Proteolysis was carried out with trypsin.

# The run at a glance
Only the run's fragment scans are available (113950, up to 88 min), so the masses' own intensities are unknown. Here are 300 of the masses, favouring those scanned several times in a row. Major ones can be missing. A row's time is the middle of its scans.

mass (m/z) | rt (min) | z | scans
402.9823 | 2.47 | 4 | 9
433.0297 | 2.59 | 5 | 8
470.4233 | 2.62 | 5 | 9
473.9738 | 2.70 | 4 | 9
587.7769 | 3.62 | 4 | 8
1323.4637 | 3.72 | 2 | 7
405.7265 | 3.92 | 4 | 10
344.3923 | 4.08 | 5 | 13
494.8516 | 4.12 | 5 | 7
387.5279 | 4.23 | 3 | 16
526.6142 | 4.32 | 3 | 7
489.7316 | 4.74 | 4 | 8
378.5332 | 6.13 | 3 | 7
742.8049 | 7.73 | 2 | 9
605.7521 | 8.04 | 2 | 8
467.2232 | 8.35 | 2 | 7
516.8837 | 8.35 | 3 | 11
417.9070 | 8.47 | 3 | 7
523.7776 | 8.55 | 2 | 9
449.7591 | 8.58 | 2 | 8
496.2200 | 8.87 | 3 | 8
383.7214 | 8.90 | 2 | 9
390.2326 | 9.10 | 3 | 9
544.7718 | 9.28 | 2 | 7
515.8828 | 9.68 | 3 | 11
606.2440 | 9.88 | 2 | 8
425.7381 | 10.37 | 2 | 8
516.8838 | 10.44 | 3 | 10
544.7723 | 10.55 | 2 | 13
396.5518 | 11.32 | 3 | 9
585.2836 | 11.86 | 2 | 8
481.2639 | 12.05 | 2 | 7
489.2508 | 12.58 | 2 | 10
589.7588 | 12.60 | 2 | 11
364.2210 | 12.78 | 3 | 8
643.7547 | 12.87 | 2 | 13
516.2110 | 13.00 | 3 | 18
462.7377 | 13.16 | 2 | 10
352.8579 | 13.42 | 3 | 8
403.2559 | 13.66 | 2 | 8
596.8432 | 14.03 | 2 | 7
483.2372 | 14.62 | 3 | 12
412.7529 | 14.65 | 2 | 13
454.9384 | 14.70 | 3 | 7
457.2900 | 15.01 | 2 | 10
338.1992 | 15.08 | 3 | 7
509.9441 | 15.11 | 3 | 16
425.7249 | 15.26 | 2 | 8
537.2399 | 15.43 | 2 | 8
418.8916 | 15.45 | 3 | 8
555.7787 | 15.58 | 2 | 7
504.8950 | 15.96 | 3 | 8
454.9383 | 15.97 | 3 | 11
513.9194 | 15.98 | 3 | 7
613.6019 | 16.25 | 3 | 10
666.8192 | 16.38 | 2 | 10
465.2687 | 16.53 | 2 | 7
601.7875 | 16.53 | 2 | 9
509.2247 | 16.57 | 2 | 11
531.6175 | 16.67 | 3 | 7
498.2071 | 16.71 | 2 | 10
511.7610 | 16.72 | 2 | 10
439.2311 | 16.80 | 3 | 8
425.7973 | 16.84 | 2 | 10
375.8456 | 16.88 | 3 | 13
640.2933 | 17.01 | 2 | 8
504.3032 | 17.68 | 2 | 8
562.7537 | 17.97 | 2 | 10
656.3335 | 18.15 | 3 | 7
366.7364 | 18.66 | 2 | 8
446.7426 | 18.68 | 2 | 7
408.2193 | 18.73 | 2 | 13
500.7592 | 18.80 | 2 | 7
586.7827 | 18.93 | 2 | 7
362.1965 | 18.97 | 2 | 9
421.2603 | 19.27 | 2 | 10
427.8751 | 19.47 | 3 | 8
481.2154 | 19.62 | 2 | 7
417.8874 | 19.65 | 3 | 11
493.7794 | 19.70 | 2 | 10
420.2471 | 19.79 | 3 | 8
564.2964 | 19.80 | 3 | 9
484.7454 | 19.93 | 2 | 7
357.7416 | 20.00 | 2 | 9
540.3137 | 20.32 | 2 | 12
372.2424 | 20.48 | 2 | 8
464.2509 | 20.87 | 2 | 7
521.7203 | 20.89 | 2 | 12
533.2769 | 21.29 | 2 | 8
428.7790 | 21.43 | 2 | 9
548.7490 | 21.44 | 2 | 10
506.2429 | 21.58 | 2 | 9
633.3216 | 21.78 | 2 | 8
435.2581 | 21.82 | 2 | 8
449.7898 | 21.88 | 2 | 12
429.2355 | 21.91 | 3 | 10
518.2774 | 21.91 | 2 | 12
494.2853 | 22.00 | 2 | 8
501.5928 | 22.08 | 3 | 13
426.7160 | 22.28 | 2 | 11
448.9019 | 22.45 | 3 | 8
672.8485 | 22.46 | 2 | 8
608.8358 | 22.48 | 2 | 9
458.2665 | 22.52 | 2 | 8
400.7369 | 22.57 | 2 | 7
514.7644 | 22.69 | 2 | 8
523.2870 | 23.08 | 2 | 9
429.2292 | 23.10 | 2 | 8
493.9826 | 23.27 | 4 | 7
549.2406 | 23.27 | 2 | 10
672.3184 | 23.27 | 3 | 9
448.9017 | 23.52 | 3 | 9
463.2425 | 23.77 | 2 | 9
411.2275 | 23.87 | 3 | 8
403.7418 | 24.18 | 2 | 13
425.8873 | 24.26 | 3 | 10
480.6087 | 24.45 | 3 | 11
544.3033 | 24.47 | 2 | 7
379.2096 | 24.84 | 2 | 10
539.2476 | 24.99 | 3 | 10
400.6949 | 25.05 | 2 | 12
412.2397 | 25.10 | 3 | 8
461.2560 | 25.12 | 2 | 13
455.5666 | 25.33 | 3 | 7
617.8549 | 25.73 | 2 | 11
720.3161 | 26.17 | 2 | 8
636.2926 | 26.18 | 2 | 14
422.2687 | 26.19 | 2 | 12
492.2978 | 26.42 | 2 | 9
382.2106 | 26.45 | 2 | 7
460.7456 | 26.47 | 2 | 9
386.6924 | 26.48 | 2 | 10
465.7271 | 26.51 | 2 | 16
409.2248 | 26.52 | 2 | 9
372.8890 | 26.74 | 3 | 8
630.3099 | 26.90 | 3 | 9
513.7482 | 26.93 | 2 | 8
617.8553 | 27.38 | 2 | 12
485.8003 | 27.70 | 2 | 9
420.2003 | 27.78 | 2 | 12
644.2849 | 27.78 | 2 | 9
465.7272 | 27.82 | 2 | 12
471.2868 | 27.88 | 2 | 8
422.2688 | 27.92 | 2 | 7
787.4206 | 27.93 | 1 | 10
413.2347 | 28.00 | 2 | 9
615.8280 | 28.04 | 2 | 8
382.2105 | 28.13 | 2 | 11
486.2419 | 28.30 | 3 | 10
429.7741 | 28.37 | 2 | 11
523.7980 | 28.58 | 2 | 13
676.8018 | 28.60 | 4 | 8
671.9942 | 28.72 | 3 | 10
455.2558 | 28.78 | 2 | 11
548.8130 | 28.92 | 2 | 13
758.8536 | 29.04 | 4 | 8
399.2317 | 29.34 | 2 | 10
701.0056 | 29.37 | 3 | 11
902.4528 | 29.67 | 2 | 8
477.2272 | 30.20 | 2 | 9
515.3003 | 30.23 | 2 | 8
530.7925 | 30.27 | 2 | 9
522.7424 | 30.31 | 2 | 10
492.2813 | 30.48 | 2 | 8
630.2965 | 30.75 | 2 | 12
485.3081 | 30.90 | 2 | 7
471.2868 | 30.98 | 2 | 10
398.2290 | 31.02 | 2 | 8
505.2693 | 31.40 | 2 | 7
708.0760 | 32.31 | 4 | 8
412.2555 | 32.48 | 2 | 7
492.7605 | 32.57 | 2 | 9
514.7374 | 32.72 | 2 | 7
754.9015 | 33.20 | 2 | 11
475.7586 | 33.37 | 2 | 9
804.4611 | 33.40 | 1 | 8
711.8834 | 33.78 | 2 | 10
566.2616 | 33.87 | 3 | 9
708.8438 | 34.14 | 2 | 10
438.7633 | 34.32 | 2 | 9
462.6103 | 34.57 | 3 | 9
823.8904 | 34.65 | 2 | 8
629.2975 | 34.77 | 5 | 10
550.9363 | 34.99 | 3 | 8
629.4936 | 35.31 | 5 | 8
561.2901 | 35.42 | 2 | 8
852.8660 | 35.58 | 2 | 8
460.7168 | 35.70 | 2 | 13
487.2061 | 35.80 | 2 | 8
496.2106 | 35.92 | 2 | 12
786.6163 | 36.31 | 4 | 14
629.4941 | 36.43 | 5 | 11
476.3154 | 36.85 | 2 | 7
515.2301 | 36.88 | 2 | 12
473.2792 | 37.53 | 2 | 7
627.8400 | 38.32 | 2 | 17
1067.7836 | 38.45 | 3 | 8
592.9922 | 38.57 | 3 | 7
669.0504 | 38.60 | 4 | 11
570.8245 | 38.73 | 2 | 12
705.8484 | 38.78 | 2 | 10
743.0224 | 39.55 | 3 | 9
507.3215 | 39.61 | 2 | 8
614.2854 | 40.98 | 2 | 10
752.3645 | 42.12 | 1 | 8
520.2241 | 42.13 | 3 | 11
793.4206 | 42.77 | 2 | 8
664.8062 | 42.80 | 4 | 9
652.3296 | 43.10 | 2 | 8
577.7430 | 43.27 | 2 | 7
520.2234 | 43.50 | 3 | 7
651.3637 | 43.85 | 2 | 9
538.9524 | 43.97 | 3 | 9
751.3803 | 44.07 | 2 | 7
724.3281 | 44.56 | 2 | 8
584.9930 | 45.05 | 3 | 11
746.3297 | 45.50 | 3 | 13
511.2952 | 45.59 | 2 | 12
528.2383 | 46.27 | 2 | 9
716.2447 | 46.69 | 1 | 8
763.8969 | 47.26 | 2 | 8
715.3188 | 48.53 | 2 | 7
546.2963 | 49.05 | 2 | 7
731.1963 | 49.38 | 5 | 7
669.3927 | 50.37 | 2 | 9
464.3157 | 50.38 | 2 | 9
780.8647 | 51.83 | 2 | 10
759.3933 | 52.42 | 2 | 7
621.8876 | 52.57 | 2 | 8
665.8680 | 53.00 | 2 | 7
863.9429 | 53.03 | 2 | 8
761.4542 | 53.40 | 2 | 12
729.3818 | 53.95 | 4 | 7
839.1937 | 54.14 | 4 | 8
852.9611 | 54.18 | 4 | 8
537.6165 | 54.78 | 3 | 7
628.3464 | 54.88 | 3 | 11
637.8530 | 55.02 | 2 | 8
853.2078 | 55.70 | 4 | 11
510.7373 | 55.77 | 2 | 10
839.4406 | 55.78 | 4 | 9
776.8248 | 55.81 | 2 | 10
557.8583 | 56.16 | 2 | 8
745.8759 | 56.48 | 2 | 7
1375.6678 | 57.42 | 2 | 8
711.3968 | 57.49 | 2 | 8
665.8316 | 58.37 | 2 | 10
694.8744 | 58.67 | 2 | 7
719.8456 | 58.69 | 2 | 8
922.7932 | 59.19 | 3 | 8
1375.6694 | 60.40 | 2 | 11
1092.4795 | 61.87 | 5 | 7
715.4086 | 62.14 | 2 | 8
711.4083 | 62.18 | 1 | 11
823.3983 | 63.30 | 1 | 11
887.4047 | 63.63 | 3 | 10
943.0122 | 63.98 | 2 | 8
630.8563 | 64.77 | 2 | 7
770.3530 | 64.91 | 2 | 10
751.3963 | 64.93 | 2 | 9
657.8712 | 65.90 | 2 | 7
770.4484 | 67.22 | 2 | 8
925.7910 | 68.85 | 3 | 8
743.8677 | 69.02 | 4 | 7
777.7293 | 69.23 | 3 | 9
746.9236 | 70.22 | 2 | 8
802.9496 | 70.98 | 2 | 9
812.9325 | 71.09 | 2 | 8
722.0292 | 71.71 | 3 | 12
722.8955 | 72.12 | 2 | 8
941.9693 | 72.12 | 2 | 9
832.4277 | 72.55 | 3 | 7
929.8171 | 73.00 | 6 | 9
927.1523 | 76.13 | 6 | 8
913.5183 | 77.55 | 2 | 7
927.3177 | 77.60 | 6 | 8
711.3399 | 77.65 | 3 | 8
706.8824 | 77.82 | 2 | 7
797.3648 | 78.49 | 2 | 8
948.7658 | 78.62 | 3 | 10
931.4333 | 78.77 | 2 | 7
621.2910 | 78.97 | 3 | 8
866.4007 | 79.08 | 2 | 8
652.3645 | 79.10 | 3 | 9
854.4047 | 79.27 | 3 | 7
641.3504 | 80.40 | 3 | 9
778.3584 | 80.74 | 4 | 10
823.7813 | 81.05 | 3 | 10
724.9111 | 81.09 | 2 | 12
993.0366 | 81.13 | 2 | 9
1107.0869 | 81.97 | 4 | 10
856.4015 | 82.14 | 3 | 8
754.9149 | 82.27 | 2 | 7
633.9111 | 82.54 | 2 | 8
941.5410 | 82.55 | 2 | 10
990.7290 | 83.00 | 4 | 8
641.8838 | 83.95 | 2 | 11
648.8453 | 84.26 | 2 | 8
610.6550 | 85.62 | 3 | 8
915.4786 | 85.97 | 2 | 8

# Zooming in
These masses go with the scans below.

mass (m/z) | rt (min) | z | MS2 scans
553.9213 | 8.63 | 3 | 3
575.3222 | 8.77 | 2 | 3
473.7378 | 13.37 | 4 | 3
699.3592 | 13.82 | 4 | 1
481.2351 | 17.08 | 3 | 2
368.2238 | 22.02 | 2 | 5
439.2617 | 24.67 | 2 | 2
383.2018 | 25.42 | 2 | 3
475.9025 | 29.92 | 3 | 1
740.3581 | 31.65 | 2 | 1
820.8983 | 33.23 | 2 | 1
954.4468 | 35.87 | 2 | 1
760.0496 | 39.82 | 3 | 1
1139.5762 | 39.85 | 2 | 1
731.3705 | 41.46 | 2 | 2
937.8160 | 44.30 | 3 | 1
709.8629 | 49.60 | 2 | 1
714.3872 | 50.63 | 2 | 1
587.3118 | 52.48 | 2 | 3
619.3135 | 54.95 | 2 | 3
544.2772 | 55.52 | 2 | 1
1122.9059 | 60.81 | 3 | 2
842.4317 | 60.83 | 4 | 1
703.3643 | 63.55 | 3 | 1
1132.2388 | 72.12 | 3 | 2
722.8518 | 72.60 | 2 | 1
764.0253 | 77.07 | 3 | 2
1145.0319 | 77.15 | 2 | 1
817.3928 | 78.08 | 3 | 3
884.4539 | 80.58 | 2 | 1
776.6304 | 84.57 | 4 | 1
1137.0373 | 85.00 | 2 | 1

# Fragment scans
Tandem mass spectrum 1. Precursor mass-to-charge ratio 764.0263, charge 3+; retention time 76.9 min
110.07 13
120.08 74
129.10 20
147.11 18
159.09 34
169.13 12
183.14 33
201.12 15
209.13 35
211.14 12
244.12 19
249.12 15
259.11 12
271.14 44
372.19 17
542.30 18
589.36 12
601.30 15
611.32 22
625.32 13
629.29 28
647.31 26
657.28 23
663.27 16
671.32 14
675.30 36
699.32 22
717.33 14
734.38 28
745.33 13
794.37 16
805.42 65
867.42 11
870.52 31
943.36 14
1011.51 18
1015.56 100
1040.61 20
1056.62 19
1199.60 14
Leading candidate: EFGFSDEMIAM[Oxidation]PIASLSGGWK with an M+1 precursor
Confidence: 0.65
Runners-up: EFGFSDEM[Oxidation]IAMPIASLSGGWK with an M+1 precursor (0.20)
Labelled peaks (first sequence): 120.08 [immonium F]; 129.10 [y1-H2O]; 147.11 [y1]; 159.09 [immonium W]; 249.12 [a2]; 734.38 [y7]; 805.42 [y8]; 943.36 [b8]; 1015.56 [y10]

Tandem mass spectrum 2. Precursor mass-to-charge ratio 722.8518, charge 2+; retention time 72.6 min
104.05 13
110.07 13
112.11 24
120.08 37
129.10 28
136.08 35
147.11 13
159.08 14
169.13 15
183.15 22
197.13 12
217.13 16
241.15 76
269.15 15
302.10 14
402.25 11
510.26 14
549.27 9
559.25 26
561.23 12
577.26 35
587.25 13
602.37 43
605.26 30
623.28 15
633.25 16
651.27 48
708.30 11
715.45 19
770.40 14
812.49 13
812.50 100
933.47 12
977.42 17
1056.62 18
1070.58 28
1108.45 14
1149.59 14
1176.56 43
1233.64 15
Leading candidate: [Delta:H(2)C(2)]-ELGGEYFIDFTK
Confidence: 0.40
Labelled peaks: 120.08 [immonium F]; 136.08 [immonium Y]; 241.15 [a2]; 269.15 [b2]; 510.26 [y4]; 770.40 [y6]; 933.47 [y7]; 1176.56 [y10]

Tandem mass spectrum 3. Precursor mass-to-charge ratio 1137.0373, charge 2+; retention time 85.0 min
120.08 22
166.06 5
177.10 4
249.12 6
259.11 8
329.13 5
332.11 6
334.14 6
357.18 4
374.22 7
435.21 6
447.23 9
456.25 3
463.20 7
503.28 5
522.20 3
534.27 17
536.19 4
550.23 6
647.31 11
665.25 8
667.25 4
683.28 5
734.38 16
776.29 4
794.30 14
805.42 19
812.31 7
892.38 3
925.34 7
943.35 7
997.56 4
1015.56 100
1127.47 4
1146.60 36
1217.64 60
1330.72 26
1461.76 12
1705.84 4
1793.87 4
Leading candidate: EFGFSDEMIAMPIASLSGGWK
Confidence: 0.99
Labelled peaks: 120.08 [immonium F]; 249.12 [a2]; 259.11 [b2-H2O]; 334.14 [b3]; 447.23 [y4]; 463.20 [b4-H2O]; 534.27 [y5]; 550.23 [b5-H2O]; 665.25 [b6-H2O]; 734.38 [y7]; 794.30 [b7-H2O]; 805.42 [y8]; 812.31 [b7]; 925.34 [b8-H2O]; 943.35 [b8]; 1015.56 [y10]; 1127.47 [b10]; 1146.60 [y11]; 1217.64 [y12]; 1330.72 [y13]; 1461.76 [y14]; 1705.84 [y16]

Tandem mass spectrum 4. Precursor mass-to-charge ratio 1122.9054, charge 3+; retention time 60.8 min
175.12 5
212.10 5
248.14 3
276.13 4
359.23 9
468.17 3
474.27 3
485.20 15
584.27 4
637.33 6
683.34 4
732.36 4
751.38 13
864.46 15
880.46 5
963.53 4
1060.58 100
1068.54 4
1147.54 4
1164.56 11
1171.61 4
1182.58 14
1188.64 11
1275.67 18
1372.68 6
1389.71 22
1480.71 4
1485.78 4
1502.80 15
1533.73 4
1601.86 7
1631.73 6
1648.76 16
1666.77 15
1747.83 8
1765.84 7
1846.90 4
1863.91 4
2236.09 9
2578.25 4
Leading candidate: QFTLKDFSTNPNSADVVLNSQPVLNYDALR
Confidence: 0.99
Labelled peaks: 175.12 [y1]; 212.10 [internal-NP]; 248.14 [a2]; 276.13 [b2]; 474.27 [y4]; 485.20 [internal-PNSAD]; 584.27 [internal-PNSADV]; 637.33 [y5]; 751.38 [y6]; 864.46 [y7]; 880.46 [b7]; 963.53 [y8]; 1060.58 [y9]; 1068.54 [b9]; 1164.56 [b10-H2O]; 1171.61 [y10-NH3]; 1182.58 [b10]; 1188.64 [y10]; 1275.67 [y11]; 1372.68 [y12-NH3]; 1389.71 [y12]; 1480.71 [b13]; 1485.78 [y13-NH3]; 1502.80 [y13]; 1533.73 [b14-H2O]; 1601.86 [y14]; 1648.76 [b15-H2O]; 1666.77 [b15]; 1747.83 [b16-H2O]; 1765.84 [b16]; 1846.90 [b17-H2O]

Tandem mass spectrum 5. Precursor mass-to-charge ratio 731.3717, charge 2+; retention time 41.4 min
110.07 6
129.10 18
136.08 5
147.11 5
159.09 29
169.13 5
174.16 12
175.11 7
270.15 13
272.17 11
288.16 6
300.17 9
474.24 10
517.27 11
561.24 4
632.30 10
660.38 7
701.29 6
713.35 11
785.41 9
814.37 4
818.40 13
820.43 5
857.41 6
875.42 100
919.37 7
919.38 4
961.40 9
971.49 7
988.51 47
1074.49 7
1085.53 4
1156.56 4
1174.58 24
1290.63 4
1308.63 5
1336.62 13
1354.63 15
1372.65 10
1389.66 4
Leading candidate: SSIWLGSVDEVNR
Confidence: 0.99
Labelled peaks: 159.09 [immonium W]; 270.15 [b3-H2O]; 288.16 [b3]; 300.17 [internal-IW]; 474.24 [b4]; 517.27 [y4]; 632.30 [y5]; 818.40 [y7]; 857.41 [y8-H2O]; 875.42 [y8]; 971.49 [y9-NH3]; 988.51 [y9]; 1156.56 [y10-H2O]; 1174.58 [y10]

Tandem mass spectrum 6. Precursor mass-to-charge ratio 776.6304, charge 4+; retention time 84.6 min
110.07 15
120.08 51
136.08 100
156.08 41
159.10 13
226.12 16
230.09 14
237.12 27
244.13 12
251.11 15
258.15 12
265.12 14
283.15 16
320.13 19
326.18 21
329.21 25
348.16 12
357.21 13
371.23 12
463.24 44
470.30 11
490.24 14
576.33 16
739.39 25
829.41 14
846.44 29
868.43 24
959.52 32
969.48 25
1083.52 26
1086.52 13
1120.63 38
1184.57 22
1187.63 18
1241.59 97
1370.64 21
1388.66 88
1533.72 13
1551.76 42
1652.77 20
Leading candidate: VSGILFDNIIDYTTYFGTNTEYIHGIH
Confidence: 0.99
Labelled peaks: 110.07 [immonium H]; 120.08 [immonium F]; 136.08 [immonium Y]; 156.08 [y1]; 226.12 [b3-H2O]; 237.12 [internal-YT-CO]; 244.13 [b3]; 258.15 [internal-SGI]; 265.12 [internal-YT]; 326.18 [y3]; 357.21 [b4]; 371.23 [internal-SGIL]; 463.24 [y4]; 470.30 [b5]; 739.39 [y6]; 829.41 [b8-NH3]; 846.44 [b8]; 868.43 [y7]; 959.52 [b9]; 969.48 [y8]; 1083.52 [y9]; 1184.57 [y10]; 1187.63 [b11]; 1241.59 [y11]; 1370.64 [y12-H2O]; 1388.66 [y12]; 1533.72 [y13-H2O]; 1652.77 [y14]

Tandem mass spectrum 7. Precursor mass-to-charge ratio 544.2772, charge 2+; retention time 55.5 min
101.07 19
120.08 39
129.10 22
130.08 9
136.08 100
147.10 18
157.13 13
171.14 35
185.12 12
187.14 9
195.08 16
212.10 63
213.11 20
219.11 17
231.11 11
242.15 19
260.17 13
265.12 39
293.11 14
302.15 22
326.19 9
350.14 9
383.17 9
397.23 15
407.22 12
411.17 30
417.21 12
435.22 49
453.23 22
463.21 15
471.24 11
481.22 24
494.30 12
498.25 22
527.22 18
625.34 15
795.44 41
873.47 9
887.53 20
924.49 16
Leading candidate: YEGIMSFLK
Confidence: 0.99
Labelled peaks: 120.08 [immonium F]; 129.10 [y1-H2O]; 136.08 [immonium Y]; 265.12 [a2]; 293.11 [b2]; 350.14 [b3]; 494.30 [y4]; 625.34 [y5]; 795.44 [y7]; 924.49 [y8]

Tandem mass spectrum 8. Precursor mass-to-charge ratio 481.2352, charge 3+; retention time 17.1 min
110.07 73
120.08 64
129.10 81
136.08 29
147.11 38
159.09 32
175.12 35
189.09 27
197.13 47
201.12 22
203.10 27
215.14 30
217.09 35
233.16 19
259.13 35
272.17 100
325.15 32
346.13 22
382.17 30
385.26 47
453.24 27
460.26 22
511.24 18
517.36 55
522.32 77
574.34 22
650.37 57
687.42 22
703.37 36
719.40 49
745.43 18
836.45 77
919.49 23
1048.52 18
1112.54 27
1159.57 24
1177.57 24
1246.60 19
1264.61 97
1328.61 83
Leading candidate: ISEEM[Oxidation]WQHLPR
Confidence: 0.99
Labelled peaks: 110.07 [immonium H]; 159.09 [immonium W]; 175.12 [y1]; 201.12 [b2]; 272.17 [y2]; 385.26 [y3]; 522.32 [y4]; 650.37 [y5]; 836.45 [y6]; 919.49 [y7-CH4SO]; 1112.54 [y8]; 1177.57 [y9-CH4SO]; 1264.61 [y10-CH4SO]; 1328.61 [y10]

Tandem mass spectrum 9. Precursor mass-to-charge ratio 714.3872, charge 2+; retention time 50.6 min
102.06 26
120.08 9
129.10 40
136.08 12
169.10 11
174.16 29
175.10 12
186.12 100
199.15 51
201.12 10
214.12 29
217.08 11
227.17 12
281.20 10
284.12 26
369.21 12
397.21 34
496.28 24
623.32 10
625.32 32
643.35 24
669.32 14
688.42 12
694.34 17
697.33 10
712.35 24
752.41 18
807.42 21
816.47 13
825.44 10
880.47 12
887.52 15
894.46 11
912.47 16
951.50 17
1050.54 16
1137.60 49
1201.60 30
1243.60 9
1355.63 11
Leading candidate: IISYAQGFM[Oxidation]LIR
Confidence: 0.75
Labelled peaks: 120.08 [immonium F]; 136.08 [immonium Y]; 227.17 [b2]; 688.42 [y6-CH4SO]; 752.41 [y6]; 816.47 [y7-CH4SO]; 887.52 [y8-CH4SO]; 951.50 [y8]; 1137.60 [y10-CH4SO]; 1201.60 [y10]

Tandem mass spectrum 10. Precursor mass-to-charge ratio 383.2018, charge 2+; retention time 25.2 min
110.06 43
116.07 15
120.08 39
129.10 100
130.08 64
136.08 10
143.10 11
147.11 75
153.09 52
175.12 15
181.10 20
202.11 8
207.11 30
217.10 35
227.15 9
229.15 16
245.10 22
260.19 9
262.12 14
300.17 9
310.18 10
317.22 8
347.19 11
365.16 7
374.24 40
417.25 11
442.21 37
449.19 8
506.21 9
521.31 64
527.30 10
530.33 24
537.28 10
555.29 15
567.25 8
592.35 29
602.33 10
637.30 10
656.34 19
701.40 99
Leading candidate: [Delta:H(2)C(2)]-M[Oxidation]AFGGLK
Confidence: 0.90
Labelled peaks: 120.08 [immonium F]; 147.11 [y1]; 217.10 [a2]; 245.10 [b2]; 260.19 [y2]; 262.12 [internal-FGG]; 317.22 [y3]; 374.24 [y4]; 442.21 [b5-CH4SO]; 449.19 [b4]; 506.21 [b5]; 521.31 [y5]; 555.29 [b6-CH4SO]; 592.35 [y6]

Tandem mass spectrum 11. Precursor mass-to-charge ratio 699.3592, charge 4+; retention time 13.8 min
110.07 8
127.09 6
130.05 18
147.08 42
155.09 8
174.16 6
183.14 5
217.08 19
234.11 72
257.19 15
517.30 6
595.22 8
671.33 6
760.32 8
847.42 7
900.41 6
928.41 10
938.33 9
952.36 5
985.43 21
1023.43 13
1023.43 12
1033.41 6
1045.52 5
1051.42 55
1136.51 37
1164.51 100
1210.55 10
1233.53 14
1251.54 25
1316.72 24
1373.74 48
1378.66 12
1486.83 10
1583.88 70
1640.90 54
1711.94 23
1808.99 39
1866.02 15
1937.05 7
Leading candidate: SGDRGETGPAGPAGPIGPVGARGPAGPQGPR with an M+1 precursor
Confidence: 0.90
Labelled peaks: 760.32 [b8]; 900.41 [a10]; 928.41 [b10]; 985.43 [b11]; 1210.55 [b14]; 1316.72 [y14]; 1373.74 [y15]; 1486.83 [y16]; 1583.88 [y17]; 1640.90 [y18]; 1711.94 [y19]; 1808.99 [y20]; 1866.02 [y21]; 1937.05 [y22]

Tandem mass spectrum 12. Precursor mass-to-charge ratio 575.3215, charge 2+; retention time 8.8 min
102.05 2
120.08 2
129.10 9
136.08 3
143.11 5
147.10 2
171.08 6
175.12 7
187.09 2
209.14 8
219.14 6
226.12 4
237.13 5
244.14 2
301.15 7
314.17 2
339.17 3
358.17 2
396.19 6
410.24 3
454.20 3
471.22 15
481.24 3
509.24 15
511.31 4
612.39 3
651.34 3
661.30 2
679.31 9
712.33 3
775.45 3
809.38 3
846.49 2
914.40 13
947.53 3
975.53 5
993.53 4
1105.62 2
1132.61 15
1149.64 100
Leading candidate: RGTIALYAER
Confidence: 0.90
Labelled peaks: 102.05 [immonium E]; 136.08 [immonium Y]; 175.12 [y1]; 358.17 [y3-NH3]; 612.39 [b6]; 651.34 [y5]; 775.45 [b7]; 846.49 [b8]; 947.53 [a9]; 975.53 [b9]; 993.53 [y9]; 1149.64 [p]

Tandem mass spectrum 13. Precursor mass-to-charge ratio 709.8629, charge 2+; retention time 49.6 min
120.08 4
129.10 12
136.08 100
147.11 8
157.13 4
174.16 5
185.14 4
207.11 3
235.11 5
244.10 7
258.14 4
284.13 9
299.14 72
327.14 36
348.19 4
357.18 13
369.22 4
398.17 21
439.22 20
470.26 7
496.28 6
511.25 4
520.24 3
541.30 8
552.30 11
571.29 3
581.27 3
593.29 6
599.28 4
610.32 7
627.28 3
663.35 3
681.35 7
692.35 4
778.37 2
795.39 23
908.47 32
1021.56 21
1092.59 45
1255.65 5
Leading candidate: YYALLNEIYEK
Confidence: 0.99
Labelled peaks: 129.10 [y1-H2O]; 136.08 [immonium Y]; 299.14 [a2]; 327.14 [b2]; 348.19 [internal-YAL]; 357.18 [internal-LNE]; 398.17 [b3]; 439.22 [y3]; 470.26 [internal-LLNE]; 511.25 [b4]; 520.24 [internal-NEIY]; 552.30 [y4]; 681.35 [y5]; 778.37 [y6-NH3]; 795.39 [y6]; 908.47 [y7]; 1021.56 [y8]; 1092.59 [y9]; 1255.65 [y10]

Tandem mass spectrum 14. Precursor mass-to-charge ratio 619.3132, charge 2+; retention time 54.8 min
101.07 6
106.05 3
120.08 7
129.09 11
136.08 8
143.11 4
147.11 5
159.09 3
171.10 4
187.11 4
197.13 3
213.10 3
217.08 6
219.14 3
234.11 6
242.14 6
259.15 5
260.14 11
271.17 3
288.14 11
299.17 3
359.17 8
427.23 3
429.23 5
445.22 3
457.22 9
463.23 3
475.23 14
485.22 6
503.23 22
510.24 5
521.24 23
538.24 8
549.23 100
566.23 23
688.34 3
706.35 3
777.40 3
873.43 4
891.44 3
Leading candidate: TWALAYAGGLQS
Confidence: 0.99
Labelled peaks: 101.07 [immonium Q]; 106.05 [y1]; 136.08 [immonium Y]; 217.08 [y2-NH3]; 234.11 [y2]; 260.14 [a2]; 288.14 [b2]; 359.17 [b3]; 688.34 [b6-H2O]; 706.35 [b6]; 777.40 [b7]; 873.43 [b9-H2O]; 891.44 [b9]

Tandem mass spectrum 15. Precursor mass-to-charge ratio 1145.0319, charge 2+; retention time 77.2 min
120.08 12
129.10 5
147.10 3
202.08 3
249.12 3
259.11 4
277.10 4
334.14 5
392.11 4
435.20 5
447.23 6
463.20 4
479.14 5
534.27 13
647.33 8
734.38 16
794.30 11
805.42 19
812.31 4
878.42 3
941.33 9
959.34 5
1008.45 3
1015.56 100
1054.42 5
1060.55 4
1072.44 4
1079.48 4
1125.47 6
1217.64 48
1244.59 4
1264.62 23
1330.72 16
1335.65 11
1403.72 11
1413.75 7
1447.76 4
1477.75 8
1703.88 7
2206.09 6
Compared with scan 3, the neutral mass is about 15.99 Da heavier. The peaks in common include that scan's b7, y4, y5, y7, y8, y10, y12 and y13. Moved by the same mass: that scan's b8 to 959.34, y14 to 1477.75.
Leading candidate: EFGFSDEM[Oxidation]IAMPIASLSGGWK
Confidence: 0.90
Labelled peaks: 120.08 [immonium F]; 129.10 [y1-H2O]; 202.08 [internal-SGG]; 249.12 [a2]; 259.11 [b2-H2O]; 334.14 [b3]; 392.11 [internal-DEM[Oxidation]]; 447.23 [y4]; 463.20 [internal-M[Oxidation]IAM]; 479.14 [internal-SDEM[Oxidation]]; 534.27 [y5]; 734.38 [y7]; 794.30 [b7-H2O]; 805.42 [y8]; 812.31 [b7]; 941.33 [b8-H2O]; 959.34 [b8]; 1015.56 [y10]; 1054.42 [b9-H2O]; 1217.64 [y12]; 1330.72 [y13]; 1477.75 [y14]

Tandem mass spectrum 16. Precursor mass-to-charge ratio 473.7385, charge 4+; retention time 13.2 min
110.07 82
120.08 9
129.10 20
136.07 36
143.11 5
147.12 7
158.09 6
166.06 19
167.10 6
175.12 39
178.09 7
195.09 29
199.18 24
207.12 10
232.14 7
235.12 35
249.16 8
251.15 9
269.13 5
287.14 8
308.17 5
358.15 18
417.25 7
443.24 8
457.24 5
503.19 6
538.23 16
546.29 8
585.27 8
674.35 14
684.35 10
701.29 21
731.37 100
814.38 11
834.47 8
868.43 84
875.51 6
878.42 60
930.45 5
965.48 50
Leading candidate: ILYGHLDDPHGQEIER
Confidence: 0.90
Labelled peaks: 110.07 [immonium H]; 136.07 [immonium Y]; 158.09 [y1-NH3]; 175.12 [y1]; 195.09 [internal-GH]; 199.18 [a2]; 287.14 [y2-NH3]; 308.17 [internal-GHL]; 358.15 [internal-YGH]; 417.25 [y3]; 546.29 [y4]; 674.35 [y5]; 731.37 [y6]; 868.43 [y7]; 965.48 [y8]

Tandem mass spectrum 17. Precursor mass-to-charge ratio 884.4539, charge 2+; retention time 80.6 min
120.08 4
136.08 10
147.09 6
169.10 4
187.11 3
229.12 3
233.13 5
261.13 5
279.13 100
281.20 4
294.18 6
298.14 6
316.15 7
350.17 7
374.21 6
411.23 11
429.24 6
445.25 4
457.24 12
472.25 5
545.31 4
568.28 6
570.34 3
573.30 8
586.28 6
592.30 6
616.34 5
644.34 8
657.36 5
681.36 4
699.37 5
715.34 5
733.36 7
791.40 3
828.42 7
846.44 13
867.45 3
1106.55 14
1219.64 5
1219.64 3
Leading candidate: IGGQETLFPYLAGAAPY
Confidence: 0.90
Labelled peaks: 120.08 [immonium F]; 136.08 [immonium Y]; 169.10 [internal-AP]; 279.13 [y2]; 350.17 [y3]; 374.21 [internal-PYL]; 445.25 [internal-PYLA]; 568.28 [b6-H2O]; 573.30 [internal-PYLAGA]; 586.28 [b6]; 681.36 [b7-H2O]; 699.37 [b7]; 828.42 [b8-H2O]; 846.44 [b8]; 1106.55 [b10]; 1219.64 [b11]

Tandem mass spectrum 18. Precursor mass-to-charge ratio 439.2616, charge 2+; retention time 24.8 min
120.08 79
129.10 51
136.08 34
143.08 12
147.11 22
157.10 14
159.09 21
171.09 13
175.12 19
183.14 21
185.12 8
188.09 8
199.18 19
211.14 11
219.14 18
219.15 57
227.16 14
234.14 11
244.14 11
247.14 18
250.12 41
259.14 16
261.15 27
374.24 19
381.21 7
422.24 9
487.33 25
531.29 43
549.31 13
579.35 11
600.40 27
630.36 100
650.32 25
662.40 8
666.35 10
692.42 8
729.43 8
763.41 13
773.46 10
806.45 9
Leading candidate: SPIVVFSK with an M+1 precursor
Confidence: 0.60
Runners-up: NYLLLNK (0.20)
Labelled peaks (first sequence): 120.08 [immonium F]; 157.10 [a2]; 234.14 [y2]; 381.21 [y3]; 579.35 [y5]; 692.42 [y6]

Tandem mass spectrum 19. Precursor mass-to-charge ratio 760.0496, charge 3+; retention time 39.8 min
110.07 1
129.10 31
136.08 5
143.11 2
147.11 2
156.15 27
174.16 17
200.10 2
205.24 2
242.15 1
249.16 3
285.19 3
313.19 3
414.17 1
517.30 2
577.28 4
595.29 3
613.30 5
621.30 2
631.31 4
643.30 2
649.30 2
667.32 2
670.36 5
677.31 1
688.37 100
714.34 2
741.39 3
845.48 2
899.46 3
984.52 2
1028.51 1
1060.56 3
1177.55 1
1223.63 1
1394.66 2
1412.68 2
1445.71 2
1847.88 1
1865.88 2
Leading candidate: AAGIVPSNDQTYSQSQIADALK with an M+1 precursor
Confidence: 0.90
Labelled peaks: 129.10 [y1-H2O]; 136.08 [immonium Y]; 200.10 [b3]; 285.19 [a4]; 313.19 [b4]; 517.30 [y5]; 845.48 [y8]; 1060.56 [y10]; 1223.63 [y11]; 1847.88 [y17-H2O]; 1865.88 [y17]

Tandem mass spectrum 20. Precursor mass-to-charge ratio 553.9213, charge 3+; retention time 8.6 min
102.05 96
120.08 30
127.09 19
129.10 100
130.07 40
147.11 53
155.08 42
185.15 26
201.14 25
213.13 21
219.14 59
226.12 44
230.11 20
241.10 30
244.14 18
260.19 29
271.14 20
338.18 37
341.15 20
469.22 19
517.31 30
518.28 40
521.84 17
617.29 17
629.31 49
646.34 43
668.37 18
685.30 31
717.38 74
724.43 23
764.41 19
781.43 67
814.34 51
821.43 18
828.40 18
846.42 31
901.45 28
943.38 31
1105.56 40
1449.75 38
Leading candidate: LSHMSEEEAQEELK
Confidence: 0.99
Labelled peaks: 102.05 [immonium E]; 260.19 [y2]; 469.22 [b4]; 518.28 [y4]; 629.31 [y5-NH3]; 646.34 [y5]; 685.30 [b6]; 717.38 [y6]; 814.34 [b7]; 828.40 [y7-H2O]; 846.42 [y7]; 943.38 [b8]

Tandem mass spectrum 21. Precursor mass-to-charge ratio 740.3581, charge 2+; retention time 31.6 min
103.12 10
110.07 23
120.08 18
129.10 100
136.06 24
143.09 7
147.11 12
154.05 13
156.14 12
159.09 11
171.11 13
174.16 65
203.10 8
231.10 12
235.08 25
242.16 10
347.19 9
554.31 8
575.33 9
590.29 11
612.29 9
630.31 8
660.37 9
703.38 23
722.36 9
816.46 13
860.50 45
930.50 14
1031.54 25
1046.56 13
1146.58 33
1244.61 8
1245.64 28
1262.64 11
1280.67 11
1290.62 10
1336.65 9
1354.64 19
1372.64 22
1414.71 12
Leading candidate: SM[Oxidation]VDTNLLQDATR
Confidence: 0.99
Labelled peaks: 235.08 [b2]; 590.29 [y5]; 703.38 [y6]; 816.46 [y7]; 930.50 [y8]; 1031.54 [y9]; 1146.58 [y10]; 1245.64 [y11]

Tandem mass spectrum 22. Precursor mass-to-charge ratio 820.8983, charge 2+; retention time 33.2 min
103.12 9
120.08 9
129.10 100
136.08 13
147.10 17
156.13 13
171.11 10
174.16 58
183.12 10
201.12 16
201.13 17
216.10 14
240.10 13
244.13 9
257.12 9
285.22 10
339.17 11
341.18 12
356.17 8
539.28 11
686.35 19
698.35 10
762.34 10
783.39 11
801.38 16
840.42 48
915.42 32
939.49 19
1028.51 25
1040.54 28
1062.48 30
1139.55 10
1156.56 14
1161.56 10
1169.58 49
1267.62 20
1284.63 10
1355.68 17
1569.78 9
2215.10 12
Leading candidate: EVQQQINDFGSFTK
Confidence: 0.99
Labelled peaks: 120.08 [immonium F]; 201.12 [a2]; 339.17 [b3-H2O]; 539.28 [y5]; 686.35 [y6]; 801.38 [y7]; 840.42 [b7]; 915.42 [y8]; 1028.51 [y9]; 1139.55 [y10-NH3]; 1156.56 [y10]; 1284.63 [y11]

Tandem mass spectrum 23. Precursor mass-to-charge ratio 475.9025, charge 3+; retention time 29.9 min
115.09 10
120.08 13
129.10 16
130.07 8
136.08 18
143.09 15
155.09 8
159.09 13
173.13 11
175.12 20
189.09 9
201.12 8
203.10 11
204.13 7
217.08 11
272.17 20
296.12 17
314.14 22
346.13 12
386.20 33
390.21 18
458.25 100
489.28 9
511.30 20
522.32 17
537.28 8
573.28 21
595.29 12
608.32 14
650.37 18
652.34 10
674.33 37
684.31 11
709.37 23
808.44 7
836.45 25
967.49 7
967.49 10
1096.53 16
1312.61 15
Compared with scan 8, this peptide measures about 16.00 Da lighter. The peaks in common include scan 8's b2, y1, y2, y4, y5 and y6. Moved by the same mass: scan 8's y8 to 1096.53, y10 to 1312.61.
Leading candidate: ISEEMWQHLPR
Confidence: 0.99
Labelled peaks: 159.09 [immonium W]; 173.13 [a2]; 175.12 [y1]; 201.12 [b2]; 272.17 [y2]; 346.13 [internal-SEE]; 522.32 [y4]; 650.37 [y5]; 836.45 [y6]; 967.49 [y7]; 1096.53 [y8]; 1312.61 [y10]

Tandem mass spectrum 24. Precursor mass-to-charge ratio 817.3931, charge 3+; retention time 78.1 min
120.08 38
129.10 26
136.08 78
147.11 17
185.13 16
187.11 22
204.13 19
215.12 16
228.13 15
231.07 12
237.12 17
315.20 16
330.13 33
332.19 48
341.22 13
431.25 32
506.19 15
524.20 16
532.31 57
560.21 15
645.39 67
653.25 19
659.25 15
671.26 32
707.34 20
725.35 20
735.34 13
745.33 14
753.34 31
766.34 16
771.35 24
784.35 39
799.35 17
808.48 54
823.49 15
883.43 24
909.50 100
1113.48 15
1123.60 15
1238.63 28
Leading candidate: SGSYEFIVDDVDDVTYLTVGAGK
Confidence: 0.99
Labelled peaks: 120.08 [immonium F]; 129.10 [y1-H2O]; 136.08 [immonium Y]; 147.11 [y1]; 187.11 [y2-NH3]; 204.13 [y2]; 228.13 [internal-VGA]; 332.19 [y4]; 506.19 [b5-H2O]; 524.20 [b5]; 532.31 [y6]; 645.39 [y7]; 653.25 [b6-H2O]; 671.26 [b6]; 766.34 [b7-H2O]; 784.35 [b7]; 909.50 [y9]; 1113.48 [b10]; 1123.60 [y11]; 1238.63 [y12]

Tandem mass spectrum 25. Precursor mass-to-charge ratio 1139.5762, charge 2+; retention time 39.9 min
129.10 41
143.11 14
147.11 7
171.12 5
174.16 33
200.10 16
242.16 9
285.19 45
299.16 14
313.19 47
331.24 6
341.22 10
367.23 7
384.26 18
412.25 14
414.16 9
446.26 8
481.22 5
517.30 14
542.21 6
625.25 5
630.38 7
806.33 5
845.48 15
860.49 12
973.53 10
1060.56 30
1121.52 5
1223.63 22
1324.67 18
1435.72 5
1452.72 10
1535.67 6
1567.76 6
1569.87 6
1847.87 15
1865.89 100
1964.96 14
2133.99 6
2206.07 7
Leading candidate: AAGIVPSNDQTYSQSQIADALK with an M+1 precursor
Confidence: 0.99
Labelled peaks: 129.10 [y1-H2O]; 147.11 [y1]; 200.10 [b3]; 285.19 [a4]; 313.19 [b4]; 331.24 [y3]; 341.22 [internal-AGIV]; 367.23 [internal-GIVP]; 384.26 [a5]; 412.25 [b5]; 414.16 [internal-PSND]; 446.26 [y4]; 517.30 [y5]; 630.38 [y6]; 845.48 [y8]; 973.53 [y9]; 1060.56 [y10]; 1223.63 [y11]; 1324.67 [y12]; 1435.72 [y13-NH3]; 1452.72 [y13]; 1567.76 [y14]; 1847.87 [y17-H2O]; 1865.89 [y17]; 1964.96 [y18]; 2206.07 [y21]

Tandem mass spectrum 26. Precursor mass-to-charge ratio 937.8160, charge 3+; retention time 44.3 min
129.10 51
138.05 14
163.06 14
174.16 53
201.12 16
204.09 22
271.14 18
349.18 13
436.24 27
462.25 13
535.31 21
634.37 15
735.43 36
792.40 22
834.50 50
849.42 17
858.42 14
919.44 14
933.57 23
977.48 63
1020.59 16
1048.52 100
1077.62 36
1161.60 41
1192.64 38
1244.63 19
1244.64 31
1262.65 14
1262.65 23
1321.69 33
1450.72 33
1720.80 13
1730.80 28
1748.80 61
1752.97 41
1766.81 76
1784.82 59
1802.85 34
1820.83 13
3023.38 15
Leading candidate: VDGHVGNLGQAITVEEDGSVVTVVSTTK
Confidence: 0.99
Labelled peaks: 129.10 [y1-H2O]; 201.12 [internal-TV]; 436.24 [y4]; 535.31 [y5]; 735.43 [y7]; 792.40 [b8]; 834.50 [y8]; 849.42 [b9]; 933.57 [y9]; 977.48 [b10]; 1020.59 [y10]; 1048.52 [b11]; 1077.62 [y11]; 1161.60 [b12]; 1192.64 [y12]; 1244.64 [b13-H2O]; 1262.65 [b13]; 1321.69 [y13]; 1450.72 [y14]

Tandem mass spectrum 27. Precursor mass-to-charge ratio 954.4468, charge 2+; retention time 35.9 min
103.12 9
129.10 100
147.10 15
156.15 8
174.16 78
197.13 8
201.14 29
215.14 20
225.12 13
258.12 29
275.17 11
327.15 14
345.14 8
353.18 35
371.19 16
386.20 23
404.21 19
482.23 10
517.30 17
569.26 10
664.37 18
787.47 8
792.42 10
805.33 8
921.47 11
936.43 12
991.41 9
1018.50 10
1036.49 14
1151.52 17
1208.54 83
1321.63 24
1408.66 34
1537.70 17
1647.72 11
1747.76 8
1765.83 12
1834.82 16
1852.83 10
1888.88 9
Leading candidate: ELQESLGDDEQFIEQK
Confidence: 0.99
Labelled peaks: 215.14 [a2]; 225.12 [b2-H2O]; 275.17 [y2]; 345.14 [internal-QES]; 353.18 [b3-H2O]; 371.19 [b3]; 386.20 [y3-H2O]; 404.21 [y3]; 482.23 [b4-H2O]; 517.30 [y4]; 569.26 [b5-H2O]; 664.37 [y5]; 792.42 [y6]; 921.47 [y7]; 1036.49 [y8]; 1151.52 [y9]; 1208.54 [y10]; 1321.63 [y11]; 1408.66 [y12]; 1537.70 [y13]

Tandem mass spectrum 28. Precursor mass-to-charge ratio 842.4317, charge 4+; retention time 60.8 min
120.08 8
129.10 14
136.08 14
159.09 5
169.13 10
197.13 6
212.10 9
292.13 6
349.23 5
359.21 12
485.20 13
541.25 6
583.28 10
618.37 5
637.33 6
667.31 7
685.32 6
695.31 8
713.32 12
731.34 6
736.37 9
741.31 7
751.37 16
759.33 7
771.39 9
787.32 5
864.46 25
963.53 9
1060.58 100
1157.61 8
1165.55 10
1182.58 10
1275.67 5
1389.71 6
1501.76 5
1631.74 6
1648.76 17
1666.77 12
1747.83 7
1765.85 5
The same neutral mass as scan 4, at another charge and at about the same time. The peaks in common include that scan's b16, y5, y6, y7, y8, y9, y11 and y12.
Leading candidate: QFTLKDFSTNPNSADVVLNSQPVLNYDALR
Confidence: 0.90
Labelled peaks: 120.08 [immonium F]; 136.08 [immonium Y]; 197.13 [internal-PV]; 212.10 [internal-NP]; 485.20 [internal-PNSAD]; 583.28 [b10-NH3^2]; 618.37 [b5]; 637.33 [y5]; 751.37 [y6]; 864.46 [y7]; 963.53 [y8]; 1060.58 [y9]; 1165.55 [b10-NH3]; 1182.58 [b10]; 1275.67 [y11]; 1389.71 [y12]; 1648.76 [b15-H2O]; 1666.77 [b15]; 1747.83 [b16-H2O]; 1765.85 [b16]

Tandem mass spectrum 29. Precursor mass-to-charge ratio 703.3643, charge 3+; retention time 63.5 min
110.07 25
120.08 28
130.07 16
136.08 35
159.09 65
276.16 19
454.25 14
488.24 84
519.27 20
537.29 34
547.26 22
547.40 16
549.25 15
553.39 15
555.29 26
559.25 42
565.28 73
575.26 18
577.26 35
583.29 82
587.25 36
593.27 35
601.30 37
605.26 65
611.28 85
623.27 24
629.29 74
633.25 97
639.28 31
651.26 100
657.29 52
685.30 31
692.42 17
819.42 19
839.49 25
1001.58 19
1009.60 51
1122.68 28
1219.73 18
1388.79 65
Leading candidate: EYAALQLALENASADVSNVK with an M+2 precursor
Confidence: 0.45
Labelled peaks: 136.08 [immonium Y]; 819.42 [y8]

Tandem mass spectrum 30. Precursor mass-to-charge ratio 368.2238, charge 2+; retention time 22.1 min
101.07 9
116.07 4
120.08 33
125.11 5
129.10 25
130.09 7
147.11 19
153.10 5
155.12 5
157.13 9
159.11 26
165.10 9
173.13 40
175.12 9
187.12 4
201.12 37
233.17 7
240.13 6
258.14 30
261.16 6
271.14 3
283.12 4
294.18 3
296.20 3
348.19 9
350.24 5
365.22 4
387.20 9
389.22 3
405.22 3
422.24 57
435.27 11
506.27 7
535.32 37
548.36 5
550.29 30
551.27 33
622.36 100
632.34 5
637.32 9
Leading candidate: SLLGAFK
Confidence: 0.90
Labelled peaks: 120.08 [immonium F]; 130.09 [y1-NH3]; 147.11 [y1]; 173.13 [a2]; 201.12 [b2]; 294.18 [y2]; 296.20 [b3-H2O]; 348.19 [y3-NH3]; 365.22 [y3]; 389.22 [internal-LGAF]; 405.22 [y4-NH3]; 422.24 [y4]; 535.32 [y5]

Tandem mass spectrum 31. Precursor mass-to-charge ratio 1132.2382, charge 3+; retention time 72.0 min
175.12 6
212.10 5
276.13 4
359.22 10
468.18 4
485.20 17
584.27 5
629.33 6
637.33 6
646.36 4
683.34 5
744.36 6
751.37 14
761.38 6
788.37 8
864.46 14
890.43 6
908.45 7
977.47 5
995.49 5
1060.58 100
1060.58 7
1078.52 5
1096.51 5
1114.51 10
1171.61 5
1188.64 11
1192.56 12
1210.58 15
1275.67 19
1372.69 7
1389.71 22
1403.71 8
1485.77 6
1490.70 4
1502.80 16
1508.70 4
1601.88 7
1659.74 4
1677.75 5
Against scan 28, this peptide measures about 28.00 Da heavier. Shared peaks include scan 28's y5, y6, y7, y9, y11 and y12. Moved by the same mass: scan 28's b5 to 646.36, b10 to 1210.58.
Leading candidate: QFTLK[Formyl]DFSTNPNSADVVLNSQPVLNYDALR
Confidence: 0.70
Runners-up: [Formyl]-QFTLKDFSTNPNSADVVLNSQPVLNYDALR (0.10)
Labelled peaks (first sequence): 175.12 [y1]; 212.10 [internal-NP]; 276.13 [b2]; 485.20 [internal-PNSAD]; 584.27 [internal-PNSADV]; 629.33 [b5-NH3]; 637.33 [y5]; 646.36 [b5]; 744.36 [b6-NH3]; 751.37 [y6]; 761.38 [b6]; 864.46 [y7]; 890.43 [b7-H2O]; 908.45 [b7]; 977.47 [b8-H2O]; 995.49 [b8]; 1060.58 [y9]; 1078.52 [b9-H2O]; 1171.61 [y10-NH3]; 1188.64 [y10]; 1192.56 [b10-H2O]; 1210.58 [b10]; 1275.67 [y11]; 1372.69 [y12-NH3]; 1389.71 [y12]; 1485.77 [y13-NH3]; 1490.70 [b13-H2O]; 1502.80 [y13]; 1508.70 [b13]; 1601.88 [y14]; 1677.75 [b15-NH3]

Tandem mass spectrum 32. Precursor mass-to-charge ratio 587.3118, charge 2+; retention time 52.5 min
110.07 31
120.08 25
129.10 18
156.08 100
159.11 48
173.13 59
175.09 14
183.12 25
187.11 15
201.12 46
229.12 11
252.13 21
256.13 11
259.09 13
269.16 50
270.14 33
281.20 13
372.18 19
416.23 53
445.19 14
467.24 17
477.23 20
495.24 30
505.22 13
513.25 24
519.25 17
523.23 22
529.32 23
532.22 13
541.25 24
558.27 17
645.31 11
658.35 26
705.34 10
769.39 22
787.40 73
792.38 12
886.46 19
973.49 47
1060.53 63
Leading candidate: ISSVEEIFLH
Confidence: 0.99
Labelled peaks: 110.07 [immonium H]; 120.08 [immonium F]; 156.08 [y1]; 173.13 [a2]; 187.11 [internal-SV]; 201.12 [b2]; 229.12 [internal-VE]; 259.09 [internal-EE]; 269.16 [y2]; 372.18 [internal-EEI]; 416.23 [y3]; 445.19 [internal-SVEE]; 519.25 [internal-EEIF]; 529.32 [y4]; 645.31 [b6]; 658.35 [y5]; 769.39 [y6-H2O]; 787.40 [y6]; 886.46 [y7]; 973.49 [y8]; 1060.53 [y9]

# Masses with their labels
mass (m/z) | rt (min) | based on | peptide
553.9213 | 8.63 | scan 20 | LSHMSEEEAQEELK
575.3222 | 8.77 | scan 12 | RGTIALYAER
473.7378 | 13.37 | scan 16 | ILYGHLDDPHGQEIER
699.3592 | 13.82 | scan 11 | SGDRGETGPAGPAGPIGPVGARGPAGPQGPR with an M+1 precursor
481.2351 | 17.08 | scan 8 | ISEEM[Oxidation]WQHLPR
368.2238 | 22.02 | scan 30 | SLLGAFK
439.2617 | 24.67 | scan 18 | SPIVVFSK with an M+1 precursor (uncertain)
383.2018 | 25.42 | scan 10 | [Delta:H(2)C(2)]-M[Oxidation]AFGGLK
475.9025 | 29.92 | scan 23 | ISEEMWQHLPR
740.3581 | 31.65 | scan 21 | SM[Oxidation]VDTNLLQDATR
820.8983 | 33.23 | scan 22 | EVQQQINDFGSFTK
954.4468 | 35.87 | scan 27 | ELQESLGDDEQFIEQK
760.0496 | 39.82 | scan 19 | AAGIVPSNDQTYSQSQIADALK with an M+1 precursor
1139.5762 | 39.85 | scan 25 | AAGIVPSNDQTYSQSQIADALK with an M+1 precursor
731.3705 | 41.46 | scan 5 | SSIWLGSVDEVNR
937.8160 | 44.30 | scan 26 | VDGHVGNLGQAITVEEDGSVVTVVSTTK
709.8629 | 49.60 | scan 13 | YYALLNEIYEK
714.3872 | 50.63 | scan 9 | IISYAQGFM[Oxidation]LIR (uncertain)
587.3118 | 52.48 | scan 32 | ISSVEEIFLH
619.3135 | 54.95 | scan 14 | TWALAYAGGLQS
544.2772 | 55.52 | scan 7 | YEGIMSFLK
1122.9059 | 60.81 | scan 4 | QFTLKDFSTNPNSADVVLNSQPVLNYDALR
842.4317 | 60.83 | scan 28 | QFTLKDFSTNPNSADVVLNSQPVLNYDALR
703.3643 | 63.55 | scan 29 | EYAALQLALENASADVSNVK with an M+2 precursor (only a guess)
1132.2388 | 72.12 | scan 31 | QFTLK[Formyl]DFSTNPNSADVVLNSQPVLNYDALR (site uncertain)
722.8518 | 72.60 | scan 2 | [Delta:H(2)C(2)]-ELGGEYFIDFTK (only a guess)
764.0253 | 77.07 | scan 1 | EFGFSDEMIAM[Oxidation]PIASLSGGWK with an M+1 precursor (site uncertain)
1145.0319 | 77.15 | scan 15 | EFGFSDEM[Oxidation]IAMPIASLSGGWK
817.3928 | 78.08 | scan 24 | SGSYEFIVDDVDDVTYLTVGAGK
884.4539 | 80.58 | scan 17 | IGGQETLFPYLAGAAPY
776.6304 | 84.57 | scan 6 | VSGILFDNIIDYTTYFGTNTEYIHGIH
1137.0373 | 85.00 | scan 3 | EFGFSDEMIAMPIASLSGGWK